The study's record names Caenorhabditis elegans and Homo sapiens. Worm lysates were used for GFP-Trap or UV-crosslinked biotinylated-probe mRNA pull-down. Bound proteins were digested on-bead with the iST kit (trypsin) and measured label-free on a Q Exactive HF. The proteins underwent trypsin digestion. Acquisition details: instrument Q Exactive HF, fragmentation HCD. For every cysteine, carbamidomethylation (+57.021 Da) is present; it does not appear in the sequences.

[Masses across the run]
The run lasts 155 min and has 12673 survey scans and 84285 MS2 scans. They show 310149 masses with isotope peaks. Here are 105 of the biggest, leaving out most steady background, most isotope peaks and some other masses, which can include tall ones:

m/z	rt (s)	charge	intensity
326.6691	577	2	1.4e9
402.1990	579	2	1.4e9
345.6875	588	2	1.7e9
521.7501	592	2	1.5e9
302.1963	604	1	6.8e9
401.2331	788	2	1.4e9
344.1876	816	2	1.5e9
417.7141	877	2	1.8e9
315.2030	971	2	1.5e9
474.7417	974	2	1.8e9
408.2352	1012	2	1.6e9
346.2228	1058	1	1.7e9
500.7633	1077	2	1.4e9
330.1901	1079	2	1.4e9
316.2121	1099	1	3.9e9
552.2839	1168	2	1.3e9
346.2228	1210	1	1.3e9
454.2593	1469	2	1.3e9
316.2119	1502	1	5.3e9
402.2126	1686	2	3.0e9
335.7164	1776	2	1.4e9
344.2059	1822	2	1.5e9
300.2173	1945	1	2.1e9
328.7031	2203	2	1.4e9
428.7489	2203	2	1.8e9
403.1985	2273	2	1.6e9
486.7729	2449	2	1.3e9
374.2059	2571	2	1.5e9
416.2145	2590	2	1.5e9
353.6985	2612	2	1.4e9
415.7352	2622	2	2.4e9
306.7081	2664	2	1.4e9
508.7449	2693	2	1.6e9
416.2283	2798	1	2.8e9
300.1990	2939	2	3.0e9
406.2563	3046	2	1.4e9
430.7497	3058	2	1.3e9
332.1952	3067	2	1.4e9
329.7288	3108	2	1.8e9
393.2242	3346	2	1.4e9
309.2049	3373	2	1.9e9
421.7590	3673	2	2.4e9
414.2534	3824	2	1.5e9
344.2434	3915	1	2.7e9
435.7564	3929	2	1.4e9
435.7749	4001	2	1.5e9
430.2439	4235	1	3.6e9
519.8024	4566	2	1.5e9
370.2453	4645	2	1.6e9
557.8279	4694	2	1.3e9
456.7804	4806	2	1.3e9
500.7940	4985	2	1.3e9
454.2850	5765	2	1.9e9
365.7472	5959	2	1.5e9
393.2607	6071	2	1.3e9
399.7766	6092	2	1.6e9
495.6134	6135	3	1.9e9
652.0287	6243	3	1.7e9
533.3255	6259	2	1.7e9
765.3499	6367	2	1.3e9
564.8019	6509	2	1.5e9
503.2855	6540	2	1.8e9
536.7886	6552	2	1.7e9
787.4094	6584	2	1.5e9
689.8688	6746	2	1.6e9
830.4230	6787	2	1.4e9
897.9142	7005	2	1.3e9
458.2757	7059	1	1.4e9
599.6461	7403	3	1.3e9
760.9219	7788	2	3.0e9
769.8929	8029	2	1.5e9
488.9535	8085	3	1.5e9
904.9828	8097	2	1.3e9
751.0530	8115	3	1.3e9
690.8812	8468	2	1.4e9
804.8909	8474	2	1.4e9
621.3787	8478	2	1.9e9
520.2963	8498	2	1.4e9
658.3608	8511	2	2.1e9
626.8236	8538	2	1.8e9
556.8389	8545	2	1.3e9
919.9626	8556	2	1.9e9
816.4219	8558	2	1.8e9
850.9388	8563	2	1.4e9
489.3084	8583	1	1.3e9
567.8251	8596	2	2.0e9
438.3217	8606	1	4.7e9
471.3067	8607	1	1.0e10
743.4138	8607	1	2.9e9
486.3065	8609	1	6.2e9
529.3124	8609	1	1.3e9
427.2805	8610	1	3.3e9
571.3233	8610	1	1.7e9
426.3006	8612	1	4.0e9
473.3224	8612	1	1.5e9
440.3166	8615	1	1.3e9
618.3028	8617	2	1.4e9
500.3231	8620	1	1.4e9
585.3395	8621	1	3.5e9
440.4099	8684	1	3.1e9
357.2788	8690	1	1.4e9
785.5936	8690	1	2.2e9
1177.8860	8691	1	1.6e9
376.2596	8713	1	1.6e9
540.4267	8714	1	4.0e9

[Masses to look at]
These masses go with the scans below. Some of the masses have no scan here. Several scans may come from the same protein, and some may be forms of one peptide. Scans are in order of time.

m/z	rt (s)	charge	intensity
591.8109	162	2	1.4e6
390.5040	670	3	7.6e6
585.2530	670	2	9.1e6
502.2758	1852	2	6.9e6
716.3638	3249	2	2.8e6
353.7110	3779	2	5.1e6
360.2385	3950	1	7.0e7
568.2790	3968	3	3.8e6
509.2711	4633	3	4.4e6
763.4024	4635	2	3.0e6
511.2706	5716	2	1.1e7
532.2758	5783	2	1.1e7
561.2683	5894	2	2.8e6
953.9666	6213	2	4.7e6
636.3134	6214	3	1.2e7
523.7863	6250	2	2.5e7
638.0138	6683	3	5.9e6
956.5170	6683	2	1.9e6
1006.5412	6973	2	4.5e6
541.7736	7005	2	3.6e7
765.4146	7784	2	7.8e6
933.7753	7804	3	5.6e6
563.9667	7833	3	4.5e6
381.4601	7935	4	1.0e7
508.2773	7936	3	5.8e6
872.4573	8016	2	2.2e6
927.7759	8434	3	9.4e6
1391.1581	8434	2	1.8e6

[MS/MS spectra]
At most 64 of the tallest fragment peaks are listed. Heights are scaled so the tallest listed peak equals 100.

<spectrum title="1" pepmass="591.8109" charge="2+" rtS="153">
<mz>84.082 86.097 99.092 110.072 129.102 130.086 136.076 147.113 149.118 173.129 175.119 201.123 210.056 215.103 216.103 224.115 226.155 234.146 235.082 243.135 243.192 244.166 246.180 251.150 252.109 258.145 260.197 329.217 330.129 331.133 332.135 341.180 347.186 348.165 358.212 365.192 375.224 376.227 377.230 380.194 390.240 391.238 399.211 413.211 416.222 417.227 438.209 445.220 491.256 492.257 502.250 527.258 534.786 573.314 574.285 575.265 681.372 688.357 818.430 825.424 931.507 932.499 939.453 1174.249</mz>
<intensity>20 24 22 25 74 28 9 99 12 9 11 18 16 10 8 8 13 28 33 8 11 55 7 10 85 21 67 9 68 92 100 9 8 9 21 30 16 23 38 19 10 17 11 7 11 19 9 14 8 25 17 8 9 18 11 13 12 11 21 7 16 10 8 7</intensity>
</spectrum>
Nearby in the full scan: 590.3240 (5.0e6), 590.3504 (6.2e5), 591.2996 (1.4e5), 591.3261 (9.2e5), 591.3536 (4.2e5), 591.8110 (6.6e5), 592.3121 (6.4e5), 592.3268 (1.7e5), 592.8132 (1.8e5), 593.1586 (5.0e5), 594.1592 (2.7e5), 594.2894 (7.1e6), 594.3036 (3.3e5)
Peak labels:
147.113: y1
244.166: y2
358.212: y3
681.372: y6
818.430: y7
931.507: y8
534.786: y9++
252.109: b2
365.192: b3
502.250: b4
688.357: b6
825.424: b7
413.211: b7++
939.453: b8
129.102: y1-H2O
130.086: y1-NH3
226.155: y2-H2O
341.180: y3-NH3
235.082: b2-NH3
347.186: b3-H2O
348.165: b3-NH3
224.115: a2
438.209: SVHN internal
84.082: imm K-NH3
86.097: imm L/I
110.072: imm H
Candidate: NHLHSVHNPK
Confidence: very strong

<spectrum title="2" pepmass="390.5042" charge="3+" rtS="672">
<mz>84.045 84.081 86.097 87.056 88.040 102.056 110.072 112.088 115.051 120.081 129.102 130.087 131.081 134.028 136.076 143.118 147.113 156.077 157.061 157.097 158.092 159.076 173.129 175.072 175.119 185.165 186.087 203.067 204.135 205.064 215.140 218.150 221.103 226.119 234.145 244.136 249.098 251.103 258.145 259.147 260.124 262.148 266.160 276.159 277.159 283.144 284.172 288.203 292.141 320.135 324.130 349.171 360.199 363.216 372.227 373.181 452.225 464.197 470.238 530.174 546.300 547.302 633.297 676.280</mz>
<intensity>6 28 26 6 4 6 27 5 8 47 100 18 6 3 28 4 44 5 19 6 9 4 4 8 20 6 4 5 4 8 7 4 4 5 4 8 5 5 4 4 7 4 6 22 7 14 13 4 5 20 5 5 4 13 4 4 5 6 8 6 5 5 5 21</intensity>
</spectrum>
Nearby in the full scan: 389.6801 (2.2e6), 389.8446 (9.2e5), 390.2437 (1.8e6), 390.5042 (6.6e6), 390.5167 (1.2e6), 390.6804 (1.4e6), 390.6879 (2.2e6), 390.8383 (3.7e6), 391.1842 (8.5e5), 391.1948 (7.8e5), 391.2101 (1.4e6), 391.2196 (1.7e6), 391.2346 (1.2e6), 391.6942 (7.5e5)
Peak labels:
147.113: y1
349.171: y3
464.197: y4
676.280: y6
203.067: b2
129.102: y1-H2O
130.087: y1-NH3
175.072: a2
84.081: imm K-NH3
88.040: imm D
136.076: imm Y
Candidate: SDYKPDDSDK
Confidence: strong

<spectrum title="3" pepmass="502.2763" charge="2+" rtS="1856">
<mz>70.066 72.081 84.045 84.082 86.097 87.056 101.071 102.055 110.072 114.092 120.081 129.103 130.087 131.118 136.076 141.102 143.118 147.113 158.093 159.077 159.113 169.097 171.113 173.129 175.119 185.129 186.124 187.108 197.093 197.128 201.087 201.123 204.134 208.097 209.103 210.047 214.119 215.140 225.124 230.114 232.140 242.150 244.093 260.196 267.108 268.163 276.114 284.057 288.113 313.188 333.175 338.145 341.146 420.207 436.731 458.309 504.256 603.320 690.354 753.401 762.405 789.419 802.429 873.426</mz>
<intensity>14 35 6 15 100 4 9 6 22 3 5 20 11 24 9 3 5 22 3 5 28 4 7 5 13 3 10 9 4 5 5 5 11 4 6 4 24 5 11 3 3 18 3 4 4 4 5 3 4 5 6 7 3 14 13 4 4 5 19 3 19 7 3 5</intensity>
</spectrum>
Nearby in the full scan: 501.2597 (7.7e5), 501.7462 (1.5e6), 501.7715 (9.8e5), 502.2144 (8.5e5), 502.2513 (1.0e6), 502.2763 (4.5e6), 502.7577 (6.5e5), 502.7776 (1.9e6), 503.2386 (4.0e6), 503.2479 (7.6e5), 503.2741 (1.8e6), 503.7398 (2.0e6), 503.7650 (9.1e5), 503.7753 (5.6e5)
Peak labels:
147.113: y1
204.134: y2
333.175: y3
420.207: y4
762.405: y8
242.150: b2
313.188: b3
129.103: y1-H2O
130.087: y1-NH3
186.124: y2-H2O
187.108: y2-NH3
873.426: y9-NH3
436.731: y9-H2O++
225.124: b2-NH3
230.114: AGT internal
84.045: imm E-H2O
84.082: imm K-NH3
86.097: imm L/I
101.071: imm Q
102.055: imm E
Candidate: IQAGTISEGK
Confidence: very strong

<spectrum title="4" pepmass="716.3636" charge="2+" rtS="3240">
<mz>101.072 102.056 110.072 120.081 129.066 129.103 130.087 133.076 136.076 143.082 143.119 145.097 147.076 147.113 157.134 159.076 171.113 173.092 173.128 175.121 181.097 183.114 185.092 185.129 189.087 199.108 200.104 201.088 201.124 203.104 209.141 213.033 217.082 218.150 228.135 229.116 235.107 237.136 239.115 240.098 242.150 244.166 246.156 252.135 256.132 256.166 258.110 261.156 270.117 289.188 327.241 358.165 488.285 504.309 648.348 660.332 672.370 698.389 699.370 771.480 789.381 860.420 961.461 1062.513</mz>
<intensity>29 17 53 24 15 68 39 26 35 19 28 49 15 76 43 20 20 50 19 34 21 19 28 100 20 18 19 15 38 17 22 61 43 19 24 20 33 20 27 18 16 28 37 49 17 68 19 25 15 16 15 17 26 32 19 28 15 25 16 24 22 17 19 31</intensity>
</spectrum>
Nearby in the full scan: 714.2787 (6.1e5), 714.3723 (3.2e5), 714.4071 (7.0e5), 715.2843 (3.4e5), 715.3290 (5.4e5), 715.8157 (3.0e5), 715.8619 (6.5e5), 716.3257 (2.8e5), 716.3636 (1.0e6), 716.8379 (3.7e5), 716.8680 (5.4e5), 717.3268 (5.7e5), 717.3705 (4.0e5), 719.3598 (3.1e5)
Peak labels: none made
Candidate: no peptide assigned

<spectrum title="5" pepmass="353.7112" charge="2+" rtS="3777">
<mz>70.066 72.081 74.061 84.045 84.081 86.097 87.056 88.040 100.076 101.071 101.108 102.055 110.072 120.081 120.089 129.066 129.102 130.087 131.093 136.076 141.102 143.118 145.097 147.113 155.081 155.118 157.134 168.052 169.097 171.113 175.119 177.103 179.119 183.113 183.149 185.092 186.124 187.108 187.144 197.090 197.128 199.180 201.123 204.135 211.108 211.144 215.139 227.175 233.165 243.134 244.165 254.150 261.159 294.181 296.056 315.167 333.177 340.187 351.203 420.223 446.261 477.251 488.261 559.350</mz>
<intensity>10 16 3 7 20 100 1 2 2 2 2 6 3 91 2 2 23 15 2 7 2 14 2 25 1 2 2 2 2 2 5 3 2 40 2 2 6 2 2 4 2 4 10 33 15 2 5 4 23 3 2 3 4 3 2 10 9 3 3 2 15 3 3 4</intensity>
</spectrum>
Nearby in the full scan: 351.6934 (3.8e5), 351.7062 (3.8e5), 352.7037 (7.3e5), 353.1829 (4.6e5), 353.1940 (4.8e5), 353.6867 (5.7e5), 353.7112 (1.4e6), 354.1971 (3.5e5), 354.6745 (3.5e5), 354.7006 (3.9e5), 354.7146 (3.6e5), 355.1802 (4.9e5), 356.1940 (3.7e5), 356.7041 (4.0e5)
Peak labels: none made
Candidate: not identified

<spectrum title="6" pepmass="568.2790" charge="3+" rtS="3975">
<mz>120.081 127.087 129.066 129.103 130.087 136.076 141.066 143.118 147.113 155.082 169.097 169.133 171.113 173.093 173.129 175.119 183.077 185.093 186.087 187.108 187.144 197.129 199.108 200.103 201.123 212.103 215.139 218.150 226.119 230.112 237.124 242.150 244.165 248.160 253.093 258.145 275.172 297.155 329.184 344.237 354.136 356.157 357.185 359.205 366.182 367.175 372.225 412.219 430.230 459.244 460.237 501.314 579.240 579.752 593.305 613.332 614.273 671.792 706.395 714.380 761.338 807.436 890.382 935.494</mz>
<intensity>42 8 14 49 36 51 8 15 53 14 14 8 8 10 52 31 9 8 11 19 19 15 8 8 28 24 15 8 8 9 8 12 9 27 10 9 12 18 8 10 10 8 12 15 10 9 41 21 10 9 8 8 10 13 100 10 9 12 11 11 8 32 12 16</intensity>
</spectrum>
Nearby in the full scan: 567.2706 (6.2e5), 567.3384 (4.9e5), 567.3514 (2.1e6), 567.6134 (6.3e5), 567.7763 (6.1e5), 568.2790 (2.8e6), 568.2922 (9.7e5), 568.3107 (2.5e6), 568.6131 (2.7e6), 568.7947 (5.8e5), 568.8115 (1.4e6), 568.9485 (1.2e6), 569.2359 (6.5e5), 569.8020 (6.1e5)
Peak labels:
147.113: y1
248.160: y2
613.332: y5
714.380: y6
129.066: b2
186.087: b3
614.273: b7
761.338: b8
890.382: b9
671.792: b13++
129.103: y1-H2O
130.087: y1-NH3
459.244: y4-NH3
200.103: AGA internal
120.081: imm F
136.076: imm Y
Candidate: GAGAHGYFEVTHDITK
Confidence: very strong
Likely also present: SLQTIPAYSR (2+), giving y1 175.119, b2 201.123, b3 329.184, b4 430.230, y5 593.305, y6 706.395, y7 807.436, y8 935.494

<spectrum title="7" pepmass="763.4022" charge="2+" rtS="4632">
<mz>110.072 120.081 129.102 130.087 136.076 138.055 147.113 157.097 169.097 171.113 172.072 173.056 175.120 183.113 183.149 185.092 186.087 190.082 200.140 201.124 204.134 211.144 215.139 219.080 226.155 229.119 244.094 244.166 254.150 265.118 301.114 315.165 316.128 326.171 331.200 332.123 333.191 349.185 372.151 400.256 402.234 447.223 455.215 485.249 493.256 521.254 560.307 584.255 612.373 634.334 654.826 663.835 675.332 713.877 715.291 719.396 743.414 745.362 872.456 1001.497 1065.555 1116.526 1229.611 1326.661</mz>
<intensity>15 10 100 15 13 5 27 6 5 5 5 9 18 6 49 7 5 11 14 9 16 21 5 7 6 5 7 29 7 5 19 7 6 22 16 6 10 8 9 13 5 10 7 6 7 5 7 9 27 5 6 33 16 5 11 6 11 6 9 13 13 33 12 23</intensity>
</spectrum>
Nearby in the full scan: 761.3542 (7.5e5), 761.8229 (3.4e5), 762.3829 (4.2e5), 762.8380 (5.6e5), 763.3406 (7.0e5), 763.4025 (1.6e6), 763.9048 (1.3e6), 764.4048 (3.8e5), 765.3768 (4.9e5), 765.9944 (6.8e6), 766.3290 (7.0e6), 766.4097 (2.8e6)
Peak labels:
147.113: y1
244.166: y2
331.200: y3
402.234: y4
612.373: y6
743.414: y7
872.456: y8
1001.497: y9
1116.526: y10
1229.611: y11
1326.661: y12
663.835: y12++
200.140: b2
129.102: y1-H2O
130.087: y1-NH3
226.155: y2-H2O
654.826: y12-H2O++
183.113: b2-NH3
326.171: PLD internal
455.215: PLDE internal
584.255: PLDEE internal
Candidate: AKPLDEEMPLASPK
Confidence: very strong

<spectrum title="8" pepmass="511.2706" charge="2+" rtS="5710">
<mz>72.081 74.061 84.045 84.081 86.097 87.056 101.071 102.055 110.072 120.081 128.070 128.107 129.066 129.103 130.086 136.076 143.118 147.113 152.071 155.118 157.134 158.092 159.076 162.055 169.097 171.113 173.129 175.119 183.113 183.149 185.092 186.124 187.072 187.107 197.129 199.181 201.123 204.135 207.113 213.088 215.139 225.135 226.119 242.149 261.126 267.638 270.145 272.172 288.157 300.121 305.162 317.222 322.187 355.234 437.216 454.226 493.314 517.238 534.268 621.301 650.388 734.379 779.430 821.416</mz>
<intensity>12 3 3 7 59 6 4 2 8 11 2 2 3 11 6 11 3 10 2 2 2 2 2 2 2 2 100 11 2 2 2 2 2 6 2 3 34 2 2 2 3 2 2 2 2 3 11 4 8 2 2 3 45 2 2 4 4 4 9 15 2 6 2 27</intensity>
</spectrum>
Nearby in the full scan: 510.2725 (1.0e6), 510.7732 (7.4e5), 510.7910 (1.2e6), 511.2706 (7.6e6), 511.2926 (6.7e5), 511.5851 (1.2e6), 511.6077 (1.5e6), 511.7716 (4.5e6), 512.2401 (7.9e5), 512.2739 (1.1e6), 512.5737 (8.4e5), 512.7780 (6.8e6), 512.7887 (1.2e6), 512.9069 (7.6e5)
Peak labels:
175.119: y1
322.187: y2
437.216: y3
534.268: y4
267.638: y4++
621.301: y5
734.379: y6
821.416: y7
201.123: b2
288.157: b3
158.092: y1-NH3
305.162: y2-NH3
517.238: y4-NH3
183.113: b2-H2O
270.145: b3-H2O
173.129: a2
185.092: SP internal
213.088: PD internal
300.121: SPD internal
86.097: imm L/I
120.081: imm F
Candidate: SLSLSPDFR
Confidence: very strong

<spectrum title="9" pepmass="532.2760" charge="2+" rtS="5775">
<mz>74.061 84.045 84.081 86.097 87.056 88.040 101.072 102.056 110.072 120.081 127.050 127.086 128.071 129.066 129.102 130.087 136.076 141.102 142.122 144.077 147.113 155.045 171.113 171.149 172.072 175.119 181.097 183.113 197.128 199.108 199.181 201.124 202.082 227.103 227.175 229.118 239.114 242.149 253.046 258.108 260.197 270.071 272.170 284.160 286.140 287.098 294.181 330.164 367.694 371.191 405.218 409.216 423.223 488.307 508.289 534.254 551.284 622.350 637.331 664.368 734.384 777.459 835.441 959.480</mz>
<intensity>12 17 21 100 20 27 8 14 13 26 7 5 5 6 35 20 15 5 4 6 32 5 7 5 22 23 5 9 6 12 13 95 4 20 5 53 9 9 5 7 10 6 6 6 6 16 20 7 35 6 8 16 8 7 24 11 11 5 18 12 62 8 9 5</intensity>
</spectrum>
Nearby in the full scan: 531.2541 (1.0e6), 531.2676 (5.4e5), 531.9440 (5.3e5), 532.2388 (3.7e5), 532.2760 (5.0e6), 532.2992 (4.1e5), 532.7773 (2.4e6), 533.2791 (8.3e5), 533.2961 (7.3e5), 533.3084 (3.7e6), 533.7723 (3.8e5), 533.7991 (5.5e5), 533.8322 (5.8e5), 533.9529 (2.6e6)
Peak labels:
147.113: y1
294.181: y2
423.223: y3
551.284: y4
664.368: y5
777.459: y6
172.072: b2
287.098: b3
129.102: y1-H2O
130.087: y1-NH3
405.218: y3-H2O
534.254: y4-NH3
155.045: b2-NH3
270.071: b3-NH3
87.056: a1
144.077: a2
286.140: GDL internal
371.191: LQE internal
84.045: imm E-H2O
84.081: imm K-NH3
86.097: imm L/I
88.040: imm D
101.072: imm Q
102.056: imm E
120.081: imm F
Candidate: NGDLLQEFK
Confidence: very strong

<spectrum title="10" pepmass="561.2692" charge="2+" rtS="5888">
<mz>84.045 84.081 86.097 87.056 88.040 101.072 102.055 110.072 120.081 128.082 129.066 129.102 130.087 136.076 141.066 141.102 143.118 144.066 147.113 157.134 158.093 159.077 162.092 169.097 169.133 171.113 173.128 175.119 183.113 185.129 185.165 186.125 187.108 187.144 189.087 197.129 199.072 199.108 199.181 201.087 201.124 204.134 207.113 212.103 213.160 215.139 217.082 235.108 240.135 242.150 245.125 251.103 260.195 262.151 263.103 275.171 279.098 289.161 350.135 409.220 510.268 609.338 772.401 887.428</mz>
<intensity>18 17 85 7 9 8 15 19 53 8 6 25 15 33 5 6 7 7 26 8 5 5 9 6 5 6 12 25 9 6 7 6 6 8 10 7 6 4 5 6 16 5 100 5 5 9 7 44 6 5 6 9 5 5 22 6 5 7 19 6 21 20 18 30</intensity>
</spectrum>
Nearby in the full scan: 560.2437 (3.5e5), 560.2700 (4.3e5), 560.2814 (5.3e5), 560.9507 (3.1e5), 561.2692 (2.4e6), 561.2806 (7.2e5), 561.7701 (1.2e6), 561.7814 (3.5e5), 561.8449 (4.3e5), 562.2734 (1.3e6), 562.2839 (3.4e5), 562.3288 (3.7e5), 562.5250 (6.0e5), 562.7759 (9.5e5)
Peak labels:
175.119: y1
262.151: y2
409.220: y3
510.268: y4
609.338: y5
772.401: y6
887.428: y7
235.108: b2
350.135: b3
158.093: y1-NH3
245.125: y2-NH3
207.113: a2
173.128: VT-CO internal
183.113: VT-H2O internal
201.124: VT internal
251.103: DY-CO internal
263.103: FD internal
279.098: DY internal
88.040: imm D
120.081: imm F
136.076: imm Y
Candidate: SFDYVTFSR
Confidence: very strong

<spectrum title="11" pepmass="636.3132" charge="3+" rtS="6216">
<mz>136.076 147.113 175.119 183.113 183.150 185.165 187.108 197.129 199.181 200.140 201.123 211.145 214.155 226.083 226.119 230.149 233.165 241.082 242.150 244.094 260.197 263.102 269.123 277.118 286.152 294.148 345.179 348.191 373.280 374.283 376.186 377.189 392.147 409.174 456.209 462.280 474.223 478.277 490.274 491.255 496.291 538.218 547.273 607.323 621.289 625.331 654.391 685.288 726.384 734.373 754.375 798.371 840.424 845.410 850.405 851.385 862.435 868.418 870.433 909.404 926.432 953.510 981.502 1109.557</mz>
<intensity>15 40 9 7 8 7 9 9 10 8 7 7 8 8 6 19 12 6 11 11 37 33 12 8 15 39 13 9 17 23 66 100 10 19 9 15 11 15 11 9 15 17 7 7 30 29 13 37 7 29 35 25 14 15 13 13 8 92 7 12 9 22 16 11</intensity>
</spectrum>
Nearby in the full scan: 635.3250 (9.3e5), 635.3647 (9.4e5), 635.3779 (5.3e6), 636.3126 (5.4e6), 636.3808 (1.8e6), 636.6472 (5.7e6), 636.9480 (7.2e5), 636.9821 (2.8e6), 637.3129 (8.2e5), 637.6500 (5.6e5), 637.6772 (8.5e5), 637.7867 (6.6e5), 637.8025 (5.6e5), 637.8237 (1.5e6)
Peak labels:
147.113: y1
294.148: y2
409.174: y3
538.218: y4
685.288: y5
798.371: y6
926.432: y7
286.152: b2
496.291: b4
625.331: b5
754.375: b6
868.418: b7
981.502: b8
491.255: b8++
1109.557: b9
230.149: y2-CH4SO
277.118: y2-NH3
345.179: y3-CH4SO
392.147: y3-NH3
474.223: y4-CH4SO
621.289: y5-CH4SO
734.373: y6-CH4SO
862.435: y7-CH4SO
909.404: y7-NH3
269.123: b2-NH3
478.277: b4-H2O
607.323: b5-H2O
850.405: b7-H2O
851.385: b7-NH3
726.384: a6
840.424: a7
953.510: a8
183.150: PI-CO internal
211.145: PI internal
214.155: IQ-CO internal
226.083: EN-H2O internal
242.150: IQ internal
244.094: EN internal
Candidate: ERPIEENIQLFEDM[Oxidation]K
Confidence: very strong

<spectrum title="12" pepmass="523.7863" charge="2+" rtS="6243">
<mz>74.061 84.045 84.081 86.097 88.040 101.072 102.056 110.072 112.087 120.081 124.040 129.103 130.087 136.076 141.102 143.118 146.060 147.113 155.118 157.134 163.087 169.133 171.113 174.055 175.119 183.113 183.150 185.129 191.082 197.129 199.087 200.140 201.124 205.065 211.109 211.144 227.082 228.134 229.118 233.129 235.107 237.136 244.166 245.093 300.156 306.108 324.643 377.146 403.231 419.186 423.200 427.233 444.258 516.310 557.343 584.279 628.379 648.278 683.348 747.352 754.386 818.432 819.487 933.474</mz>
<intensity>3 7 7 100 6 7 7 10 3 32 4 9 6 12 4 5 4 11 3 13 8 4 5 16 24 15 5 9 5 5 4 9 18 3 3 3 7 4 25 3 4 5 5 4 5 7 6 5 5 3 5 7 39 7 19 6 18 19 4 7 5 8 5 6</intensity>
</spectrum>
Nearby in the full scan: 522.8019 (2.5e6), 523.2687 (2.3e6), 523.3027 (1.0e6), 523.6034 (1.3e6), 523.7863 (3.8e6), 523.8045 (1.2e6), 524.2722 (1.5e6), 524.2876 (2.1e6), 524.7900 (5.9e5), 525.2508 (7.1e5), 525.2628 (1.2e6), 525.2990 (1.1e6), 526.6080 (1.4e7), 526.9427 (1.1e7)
Peak labels:
175.119: y1
419.186: y3
444.258: b4
557.343: b5
628.379: b6
427.233: b4-NH3
74.061: imm T
84.045: imm E-H2O
86.097: imm L/I
88.040: imm D
102.056: imm E
112.087: imm R-NH3
Candidate: SVRTLAEDR
Confidence: weak

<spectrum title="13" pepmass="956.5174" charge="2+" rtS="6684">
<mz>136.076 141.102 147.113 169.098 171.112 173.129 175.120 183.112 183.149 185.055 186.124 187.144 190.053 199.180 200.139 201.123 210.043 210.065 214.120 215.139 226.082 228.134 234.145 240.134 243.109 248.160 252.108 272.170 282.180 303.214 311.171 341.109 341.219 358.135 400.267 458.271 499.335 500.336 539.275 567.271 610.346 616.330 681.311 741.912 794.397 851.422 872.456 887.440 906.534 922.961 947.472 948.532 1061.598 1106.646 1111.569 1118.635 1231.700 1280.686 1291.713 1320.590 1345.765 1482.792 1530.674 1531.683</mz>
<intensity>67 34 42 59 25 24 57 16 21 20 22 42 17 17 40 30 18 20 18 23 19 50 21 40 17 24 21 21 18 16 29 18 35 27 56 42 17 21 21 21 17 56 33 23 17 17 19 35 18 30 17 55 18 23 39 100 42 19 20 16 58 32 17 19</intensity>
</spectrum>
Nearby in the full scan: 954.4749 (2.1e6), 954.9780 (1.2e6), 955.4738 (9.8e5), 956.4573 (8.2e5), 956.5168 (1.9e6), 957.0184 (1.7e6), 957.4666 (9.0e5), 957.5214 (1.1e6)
Peak labels:
175.120: y1
948.532: y10
1061.598: y11
1118.635: y12
1231.700: y13
1345.765: y14
1482.792: y15
741.912: y15++
171.112: b2
567.271: b5
681.311: b6
794.397: b7
851.422: b8
947.472: b9-NH3
539.275: a5
228.134: GIG internal
243.109: GGAG internal
341.219: IGIG internal
136.076: imm Y
Candidate: VAMQHNIGIGGAGVVGLYR
Confidence: strong

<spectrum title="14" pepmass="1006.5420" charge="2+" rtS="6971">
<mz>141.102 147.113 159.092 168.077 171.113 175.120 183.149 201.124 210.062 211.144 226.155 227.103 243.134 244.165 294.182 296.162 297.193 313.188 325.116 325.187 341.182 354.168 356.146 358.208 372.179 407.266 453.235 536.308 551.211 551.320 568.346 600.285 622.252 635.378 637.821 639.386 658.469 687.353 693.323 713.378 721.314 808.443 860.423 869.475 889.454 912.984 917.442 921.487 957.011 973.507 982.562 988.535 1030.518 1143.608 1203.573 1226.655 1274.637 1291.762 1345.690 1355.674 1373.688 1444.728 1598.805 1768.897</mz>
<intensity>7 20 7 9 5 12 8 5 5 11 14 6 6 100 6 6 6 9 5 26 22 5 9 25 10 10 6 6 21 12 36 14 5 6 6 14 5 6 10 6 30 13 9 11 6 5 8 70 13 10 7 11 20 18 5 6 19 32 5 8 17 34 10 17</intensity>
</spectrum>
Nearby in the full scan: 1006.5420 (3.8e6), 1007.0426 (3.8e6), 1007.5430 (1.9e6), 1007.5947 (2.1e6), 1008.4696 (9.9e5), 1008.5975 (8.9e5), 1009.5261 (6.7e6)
Peak labels: none made
Candidate: unidentified

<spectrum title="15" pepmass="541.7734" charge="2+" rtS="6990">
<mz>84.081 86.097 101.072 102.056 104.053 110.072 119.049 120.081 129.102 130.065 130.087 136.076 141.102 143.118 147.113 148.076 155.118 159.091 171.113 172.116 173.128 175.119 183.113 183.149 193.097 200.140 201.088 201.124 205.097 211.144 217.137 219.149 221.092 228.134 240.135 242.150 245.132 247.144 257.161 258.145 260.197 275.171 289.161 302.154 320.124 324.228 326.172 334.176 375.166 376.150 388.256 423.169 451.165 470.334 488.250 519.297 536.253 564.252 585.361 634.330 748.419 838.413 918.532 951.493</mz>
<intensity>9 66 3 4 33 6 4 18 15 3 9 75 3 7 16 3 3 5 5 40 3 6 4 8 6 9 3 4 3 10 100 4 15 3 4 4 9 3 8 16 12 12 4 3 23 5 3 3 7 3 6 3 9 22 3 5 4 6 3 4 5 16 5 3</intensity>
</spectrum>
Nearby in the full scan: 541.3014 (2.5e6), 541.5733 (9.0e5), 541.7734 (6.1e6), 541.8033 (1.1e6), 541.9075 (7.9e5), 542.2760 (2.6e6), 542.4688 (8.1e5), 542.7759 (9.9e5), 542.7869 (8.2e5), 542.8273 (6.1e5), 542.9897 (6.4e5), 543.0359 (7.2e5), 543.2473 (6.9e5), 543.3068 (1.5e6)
Peak labels:
147.113: y1
275.171: y2
388.256: y3
519.297: y4
634.330: y5
838.413: y7
951.493: y8
245.132: b2
302.154: b3
564.252: b5
129.102: y1-H2O
130.087: y1-NH3
257.161: y2-H2O
258.145: y2-NH3
217.137: a2
536.253: a5
143.118: IG-CO internal
171.113: IG internal
205.097: GF internal
242.150: IQ internal
320.124: GFD internal
451.165: GFDM internal
84.081: imm K-NH3
86.097: imm L/I
101.072: imm Q
104.053: imm M
120.081: imm F
Candidate: MIGFDMIQK
Confidence: very strong
Likely also present: YGLYDPILK (2+), giving b2 221.092, y2 260.197, b3 334.176, y4 470.334, y5 585.361, y8 918.532

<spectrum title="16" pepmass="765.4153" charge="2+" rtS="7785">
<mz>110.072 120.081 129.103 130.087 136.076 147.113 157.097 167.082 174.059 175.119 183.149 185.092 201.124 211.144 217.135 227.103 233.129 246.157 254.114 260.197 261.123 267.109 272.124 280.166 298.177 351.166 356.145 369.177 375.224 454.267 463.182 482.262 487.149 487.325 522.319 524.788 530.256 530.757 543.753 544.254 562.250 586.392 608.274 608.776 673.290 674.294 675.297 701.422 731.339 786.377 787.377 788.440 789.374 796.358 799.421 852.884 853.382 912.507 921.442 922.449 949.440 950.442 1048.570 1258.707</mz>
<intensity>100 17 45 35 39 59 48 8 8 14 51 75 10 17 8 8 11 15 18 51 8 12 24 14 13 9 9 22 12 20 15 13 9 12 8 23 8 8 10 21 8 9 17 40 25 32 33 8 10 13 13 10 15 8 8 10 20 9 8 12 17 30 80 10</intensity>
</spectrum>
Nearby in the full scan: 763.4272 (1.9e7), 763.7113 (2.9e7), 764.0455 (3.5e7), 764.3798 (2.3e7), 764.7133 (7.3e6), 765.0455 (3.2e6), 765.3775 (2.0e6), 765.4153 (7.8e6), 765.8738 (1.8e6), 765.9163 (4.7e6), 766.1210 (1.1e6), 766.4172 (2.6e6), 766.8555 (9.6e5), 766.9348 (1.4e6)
Peak labels:
147.113: y1
260.197: y2
487.325: y4
586.392: y5
701.422: y6
1048.570: y9
524.788: y9++
1258.707: y11
185.092: b2
272.124: b3
369.177: b4
482.262: b5
129.103: y1-H2O
130.087: y1-NH3
167.082: b2-H2O
254.114: b3-H2O
351.166: b4-H2O
157.097: a2
454.267: a5
183.149: PI-CO internal
211.144: PI internal
233.129: PY-CO internal
261.123: PY internal
280.166: SPI-H2O internal
298.177: SPI internal
463.182: PYSD internal
562.250: PYSDV internal
136.076: imm Y
Candidate: SPSPIPYSDVNLLK
Confidence: very strong

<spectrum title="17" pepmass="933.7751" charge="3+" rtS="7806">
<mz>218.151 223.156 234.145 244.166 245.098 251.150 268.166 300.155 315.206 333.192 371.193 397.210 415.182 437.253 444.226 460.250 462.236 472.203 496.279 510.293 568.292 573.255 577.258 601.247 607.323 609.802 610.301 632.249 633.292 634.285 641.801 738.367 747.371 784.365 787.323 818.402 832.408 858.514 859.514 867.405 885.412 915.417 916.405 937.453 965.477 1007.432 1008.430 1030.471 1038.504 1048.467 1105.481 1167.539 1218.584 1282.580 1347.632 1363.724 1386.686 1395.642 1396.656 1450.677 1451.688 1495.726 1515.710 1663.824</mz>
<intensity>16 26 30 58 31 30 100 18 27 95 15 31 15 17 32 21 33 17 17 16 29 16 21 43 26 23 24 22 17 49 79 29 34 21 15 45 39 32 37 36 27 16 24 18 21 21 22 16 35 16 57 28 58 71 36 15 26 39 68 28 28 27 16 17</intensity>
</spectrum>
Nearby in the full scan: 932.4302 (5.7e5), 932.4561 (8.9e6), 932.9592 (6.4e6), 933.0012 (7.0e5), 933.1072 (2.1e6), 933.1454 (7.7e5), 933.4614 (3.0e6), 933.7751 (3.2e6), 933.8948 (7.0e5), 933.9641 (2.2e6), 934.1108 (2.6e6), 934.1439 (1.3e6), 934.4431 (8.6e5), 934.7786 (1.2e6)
Peak labels:
218.151: y2
460.250: y5
607.323: y6
738.367: y7
937.453: y9
1038.504: y10
1282.580: y12
641.801: y12++
1450.677: y14
251.150: b2
437.253: b4
568.292: b5
784.365: b7
885.412: b8
1048.467: b9
1105.481: b10
1218.584: b11
609.802: b11++
1347.632: b12
1515.710: b14
1030.471: b19++
1167.539: y11-H2O
633.292: y12-NH3++
1386.686: y14-CH4SO
867.405: b8-H2O
223.156: a2
300.155: GLE internal
397.210: GLEP internal
610.301: b11++ isotope
1451.688: y14 isotope
Candidate: HISVMSETYGLEPAPM[Oxidation]TAQMFGNAAK as its M+2 isotope
Confidence: strong
Next best: HISVMSETYGLEPAP[Oxidation]MTAQMFGNAAK as its M+2 isotope - very weak
These differ only in where the modification sits.

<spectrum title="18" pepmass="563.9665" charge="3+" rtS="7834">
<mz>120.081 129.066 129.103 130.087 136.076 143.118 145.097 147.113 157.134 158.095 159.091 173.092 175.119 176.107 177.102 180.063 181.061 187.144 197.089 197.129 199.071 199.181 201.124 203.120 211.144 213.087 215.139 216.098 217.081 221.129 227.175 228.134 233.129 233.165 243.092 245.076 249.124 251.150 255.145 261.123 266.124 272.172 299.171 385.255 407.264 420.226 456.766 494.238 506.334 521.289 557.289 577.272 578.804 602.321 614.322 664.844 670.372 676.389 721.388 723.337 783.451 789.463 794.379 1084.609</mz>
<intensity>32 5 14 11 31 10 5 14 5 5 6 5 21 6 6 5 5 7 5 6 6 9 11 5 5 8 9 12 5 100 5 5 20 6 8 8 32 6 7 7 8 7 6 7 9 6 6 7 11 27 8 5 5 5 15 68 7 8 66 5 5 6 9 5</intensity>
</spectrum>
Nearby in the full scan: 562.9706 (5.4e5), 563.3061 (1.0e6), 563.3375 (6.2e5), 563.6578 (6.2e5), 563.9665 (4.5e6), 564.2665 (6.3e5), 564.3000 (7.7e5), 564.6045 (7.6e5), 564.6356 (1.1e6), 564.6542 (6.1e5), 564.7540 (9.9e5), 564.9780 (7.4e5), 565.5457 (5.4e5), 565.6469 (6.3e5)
Peak labels:
175.119: y1
272.172: y2
385.255: y3
456.766: y7++
521.289: y8++
578.804: y9++
614.322: y10++
664.844: y11++
721.388: y12++
249.124: b2
158.095: y1-NH3
255.145: y2-NH3
221.129: a2
145.097: TA-CO internal
173.092: TA internal
187.144: IT-CO internal
197.129: IT-H2O internal
211.144: LP internal
215.139: IT internal
217.081: DE-CO internal
245.076: DE internal
120.081: imm F
Candidate: TFITADELERELPR
Confidence: very strong

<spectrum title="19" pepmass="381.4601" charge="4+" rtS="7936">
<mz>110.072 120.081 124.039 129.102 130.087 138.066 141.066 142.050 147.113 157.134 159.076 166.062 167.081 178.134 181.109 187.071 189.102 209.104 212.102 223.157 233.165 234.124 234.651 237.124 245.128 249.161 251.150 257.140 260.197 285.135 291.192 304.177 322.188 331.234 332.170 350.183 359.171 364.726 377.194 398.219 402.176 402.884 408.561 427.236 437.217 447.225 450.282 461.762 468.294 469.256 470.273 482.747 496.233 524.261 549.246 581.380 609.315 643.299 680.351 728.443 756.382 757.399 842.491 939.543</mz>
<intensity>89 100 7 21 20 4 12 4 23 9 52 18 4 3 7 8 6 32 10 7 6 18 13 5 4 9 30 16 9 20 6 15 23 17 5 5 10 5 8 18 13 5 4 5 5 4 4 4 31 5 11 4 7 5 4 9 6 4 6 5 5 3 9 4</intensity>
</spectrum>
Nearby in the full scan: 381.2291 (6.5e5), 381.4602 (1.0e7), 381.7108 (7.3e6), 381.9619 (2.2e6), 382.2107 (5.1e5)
Peak labels:
147.113: y1
260.197: y2
331.234: y3
468.294: y4
234.651: y4++
581.380: y5
291.192: y5++
728.443: y6
364.726: y6++
842.491: y7
939.543: y8
470.273: y8++
408.561: y10+++
187.071: b2
437.217: b4
129.102: y1-H2O
130.087: y1-NH3
450.282: y4-H2O
461.762: y8-NH3++
332.170: b6-H2O++
680.351: b12-NH3++
159.076: a2
181.109: HA-CO internal
209.104: HA internal
212.102: PN internal
223.157: IH-CO internal
245.128: FP internal
251.150: IH internal
257.140: HF-CO internal
285.135: HF internal
322.188: AIH internal
359.171: FPN internal
398.219: IHF internal
469.256: AIHF internal
496.233: HFPN internal
609.315: PNFIH internal
110.072: imm H
120.081: imm F
Candidate: DAIHFPNFIHALK
Confidence: very strong

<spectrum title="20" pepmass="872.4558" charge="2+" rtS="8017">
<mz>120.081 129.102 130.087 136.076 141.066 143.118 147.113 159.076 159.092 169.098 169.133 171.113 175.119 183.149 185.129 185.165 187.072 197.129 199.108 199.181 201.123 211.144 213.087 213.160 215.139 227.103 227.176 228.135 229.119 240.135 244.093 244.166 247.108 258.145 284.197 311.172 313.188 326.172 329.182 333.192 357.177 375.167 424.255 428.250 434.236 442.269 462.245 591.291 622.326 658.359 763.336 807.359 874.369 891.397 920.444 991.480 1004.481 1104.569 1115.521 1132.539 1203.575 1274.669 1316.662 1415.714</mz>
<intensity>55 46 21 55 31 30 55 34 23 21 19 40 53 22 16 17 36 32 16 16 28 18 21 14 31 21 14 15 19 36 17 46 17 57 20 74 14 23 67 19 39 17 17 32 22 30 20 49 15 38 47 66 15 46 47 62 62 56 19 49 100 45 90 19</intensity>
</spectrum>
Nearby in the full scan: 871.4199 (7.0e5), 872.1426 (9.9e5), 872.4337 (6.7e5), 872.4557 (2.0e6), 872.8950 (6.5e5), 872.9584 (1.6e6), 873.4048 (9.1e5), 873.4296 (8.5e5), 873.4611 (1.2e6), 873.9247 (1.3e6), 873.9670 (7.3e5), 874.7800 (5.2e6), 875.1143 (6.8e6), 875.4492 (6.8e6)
Peak labels:
175.119: y1
462.245: y3
591.291: y4
763.336: y6
891.397: y7
1004.481: y8
1132.539: y9
1203.575: y10
1316.662: y11
171.113: b2
258.145: b3
329.182: b4
428.250: b5
874.369: y7-NH3
1115.521: y9-NH3
240.135: b3-H2O
311.172: b4-H2O
143.118: a2
141.066: SA-H2O internal
159.076: SA internal
185.129: LA internal
185.165: VL-CO internal
213.160: VL internal
284.197: AVL internal
313.188: LAQ internal
159.092: imm W
Candidate: AVSAVLAQIQGDEWTR
Confidence: very strong

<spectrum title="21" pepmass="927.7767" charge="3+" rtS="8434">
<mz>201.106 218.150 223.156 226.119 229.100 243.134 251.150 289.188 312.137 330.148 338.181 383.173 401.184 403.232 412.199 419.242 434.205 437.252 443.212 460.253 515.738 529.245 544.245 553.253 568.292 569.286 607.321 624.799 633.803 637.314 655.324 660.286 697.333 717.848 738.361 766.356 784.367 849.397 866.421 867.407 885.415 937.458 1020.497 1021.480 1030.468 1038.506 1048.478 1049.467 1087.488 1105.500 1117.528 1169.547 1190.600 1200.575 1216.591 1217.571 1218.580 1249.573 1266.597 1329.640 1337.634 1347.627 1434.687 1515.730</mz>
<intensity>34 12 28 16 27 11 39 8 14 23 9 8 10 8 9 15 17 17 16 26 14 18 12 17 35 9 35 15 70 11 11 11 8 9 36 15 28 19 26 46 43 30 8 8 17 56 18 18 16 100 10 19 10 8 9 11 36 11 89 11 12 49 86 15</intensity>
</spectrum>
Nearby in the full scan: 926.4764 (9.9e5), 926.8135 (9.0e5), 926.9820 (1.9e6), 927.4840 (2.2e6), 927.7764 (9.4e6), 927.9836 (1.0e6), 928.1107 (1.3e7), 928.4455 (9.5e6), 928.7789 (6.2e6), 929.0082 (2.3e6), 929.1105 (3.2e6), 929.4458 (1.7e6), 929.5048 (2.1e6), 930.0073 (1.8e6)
Peak labels:
218.150: y2
289.188: y3
403.232: y4
460.253: y5
607.321: y6
738.361: y7
866.421: y8
937.458: y9
1038.506: y10
1169.547: y11
1266.597: y12
633.803: y12++
1337.634: y13
1434.687: y14
717.848: y14++
251.150: b2
338.181: b3
437.252: b4
568.292: b5
655.324: b6
784.367: b7
885.415: b8
443.212: b8++
1048.478: b9
1105.500: b10
553.253: b10++
1218.580: b11
1347.627: b12
1515.730: b14
849.397: y8-NH3
1020.497: y10-H2O
1021.480: y10-NH3
1249.573: y12-NH3
624.799: y12-H2O++
419.242: b4-H2O
637.314: b6-H2O
766.356: b7-H2O
434.205: b8-H2O++
1030.468: b9-H2O
515.738: b9-H2O++
1087.488: b10-H2O
544.245: b10-H2O++
1200.575: b11-H2O
223.156: a2
201.106: PM-CO internal
229.100: PM internal
243.134: LE internal
312.137: PMT-H2O internal
330.148: PMT internal
401.184: APMT internal
529.245: PMTAQ internal
660.286: PMTAQM internal
Candidate: HISVMSETYGLEPAPMTAQMFGNAAK
Confidence: very strong

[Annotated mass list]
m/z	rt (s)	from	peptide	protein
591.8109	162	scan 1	NHLHSVHNPK	daf-22
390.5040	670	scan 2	SDYKPDDSDK	qars-1
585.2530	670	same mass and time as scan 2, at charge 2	SDYKPDDSDK	qars-1
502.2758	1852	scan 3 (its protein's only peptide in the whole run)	IQAGTISEGK	smz-2 (rests on one peptide)
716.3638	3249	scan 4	unknown	-
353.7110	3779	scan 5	unknown	-
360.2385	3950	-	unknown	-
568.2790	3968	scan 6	GAGAHGYFEVTHDITK	ctl-1
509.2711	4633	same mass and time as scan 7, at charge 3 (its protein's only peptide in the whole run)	AKPLDEEMPLASPK	cox-10 (rests on one peptide)
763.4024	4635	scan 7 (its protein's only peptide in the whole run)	AKPLDEEMPLASPK	cox-10 (rests on one peptide)
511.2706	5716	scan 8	SLSLSPDFR	gpb-1
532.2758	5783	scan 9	NGDLLQEFK	txdc-12.1
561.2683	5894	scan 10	SFDYVTFSR	atn-1
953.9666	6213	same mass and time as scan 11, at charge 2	ERPIEENIQLFEDM[Oxidation]K	qars-1
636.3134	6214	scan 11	ERPIEENIQLFEDM[Oxidation]K	qars-1
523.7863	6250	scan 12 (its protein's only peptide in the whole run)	SVRTLAEDR (only a guess)	rpi-1, if the peptide is right (rests on one peptide)
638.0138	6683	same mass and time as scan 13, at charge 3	VAMQHNIGIGGAGVVGLYR	daf-22
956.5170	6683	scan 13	VAMQHNIGIGGAGVVGLYR	daf-22
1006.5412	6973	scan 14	unknown	-
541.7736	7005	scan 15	MIGFDMIQK	daf-22
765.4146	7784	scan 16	SPSPIPYSDVNLLK	mans-3
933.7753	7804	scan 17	HISVMSETYGLEPAPM[Oxidation]TAQMFGNAAK as its M+2 isotope (site uncertain)	daf-22
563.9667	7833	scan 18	TFITADELERELPR	atn-1
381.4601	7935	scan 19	DAIHFPNFIHALK	ctl-1
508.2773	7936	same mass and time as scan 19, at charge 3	DAIHFPNFIHALK	ctl-1
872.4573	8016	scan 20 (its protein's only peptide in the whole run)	AVSAVLAQIQGDEWTR	fre-1 (rests on one peptide)
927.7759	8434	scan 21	HISVMSETYGLEPAPMTAQMFGNAAK	daf-22
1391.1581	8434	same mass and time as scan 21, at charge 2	HISVMSETYGLEPAPMTAQMFGNAAK	daf-22

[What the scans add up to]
- Scans 1, 13, 15, 17 and 21: 4 peptides of Non-specific lipid-transfer protein-like 2 (daf-22, G5EDP2). These scans cover residues 139-164, 184-193, 272-280 and 383-401 of its 412 residues.
- Scans 2 and 11: 2 peptides of Probable glutamine--tRNA ligase (qars-1, O62431). These scans cover residues 383-397 and 625-634 of its 786 residues.
- Scans 6 and 19: 2 peptides of Catalase-2 (ctl-1, O61235). These scans cover residues 74-89 and 153-165 of its 497 residues.
- Scans 10 and 18: 2 peptides of Alpha-actinin, sarcomeric (atn-1, Q23158). These scans cover residues 872-885 and 907-915 of its 920 residues.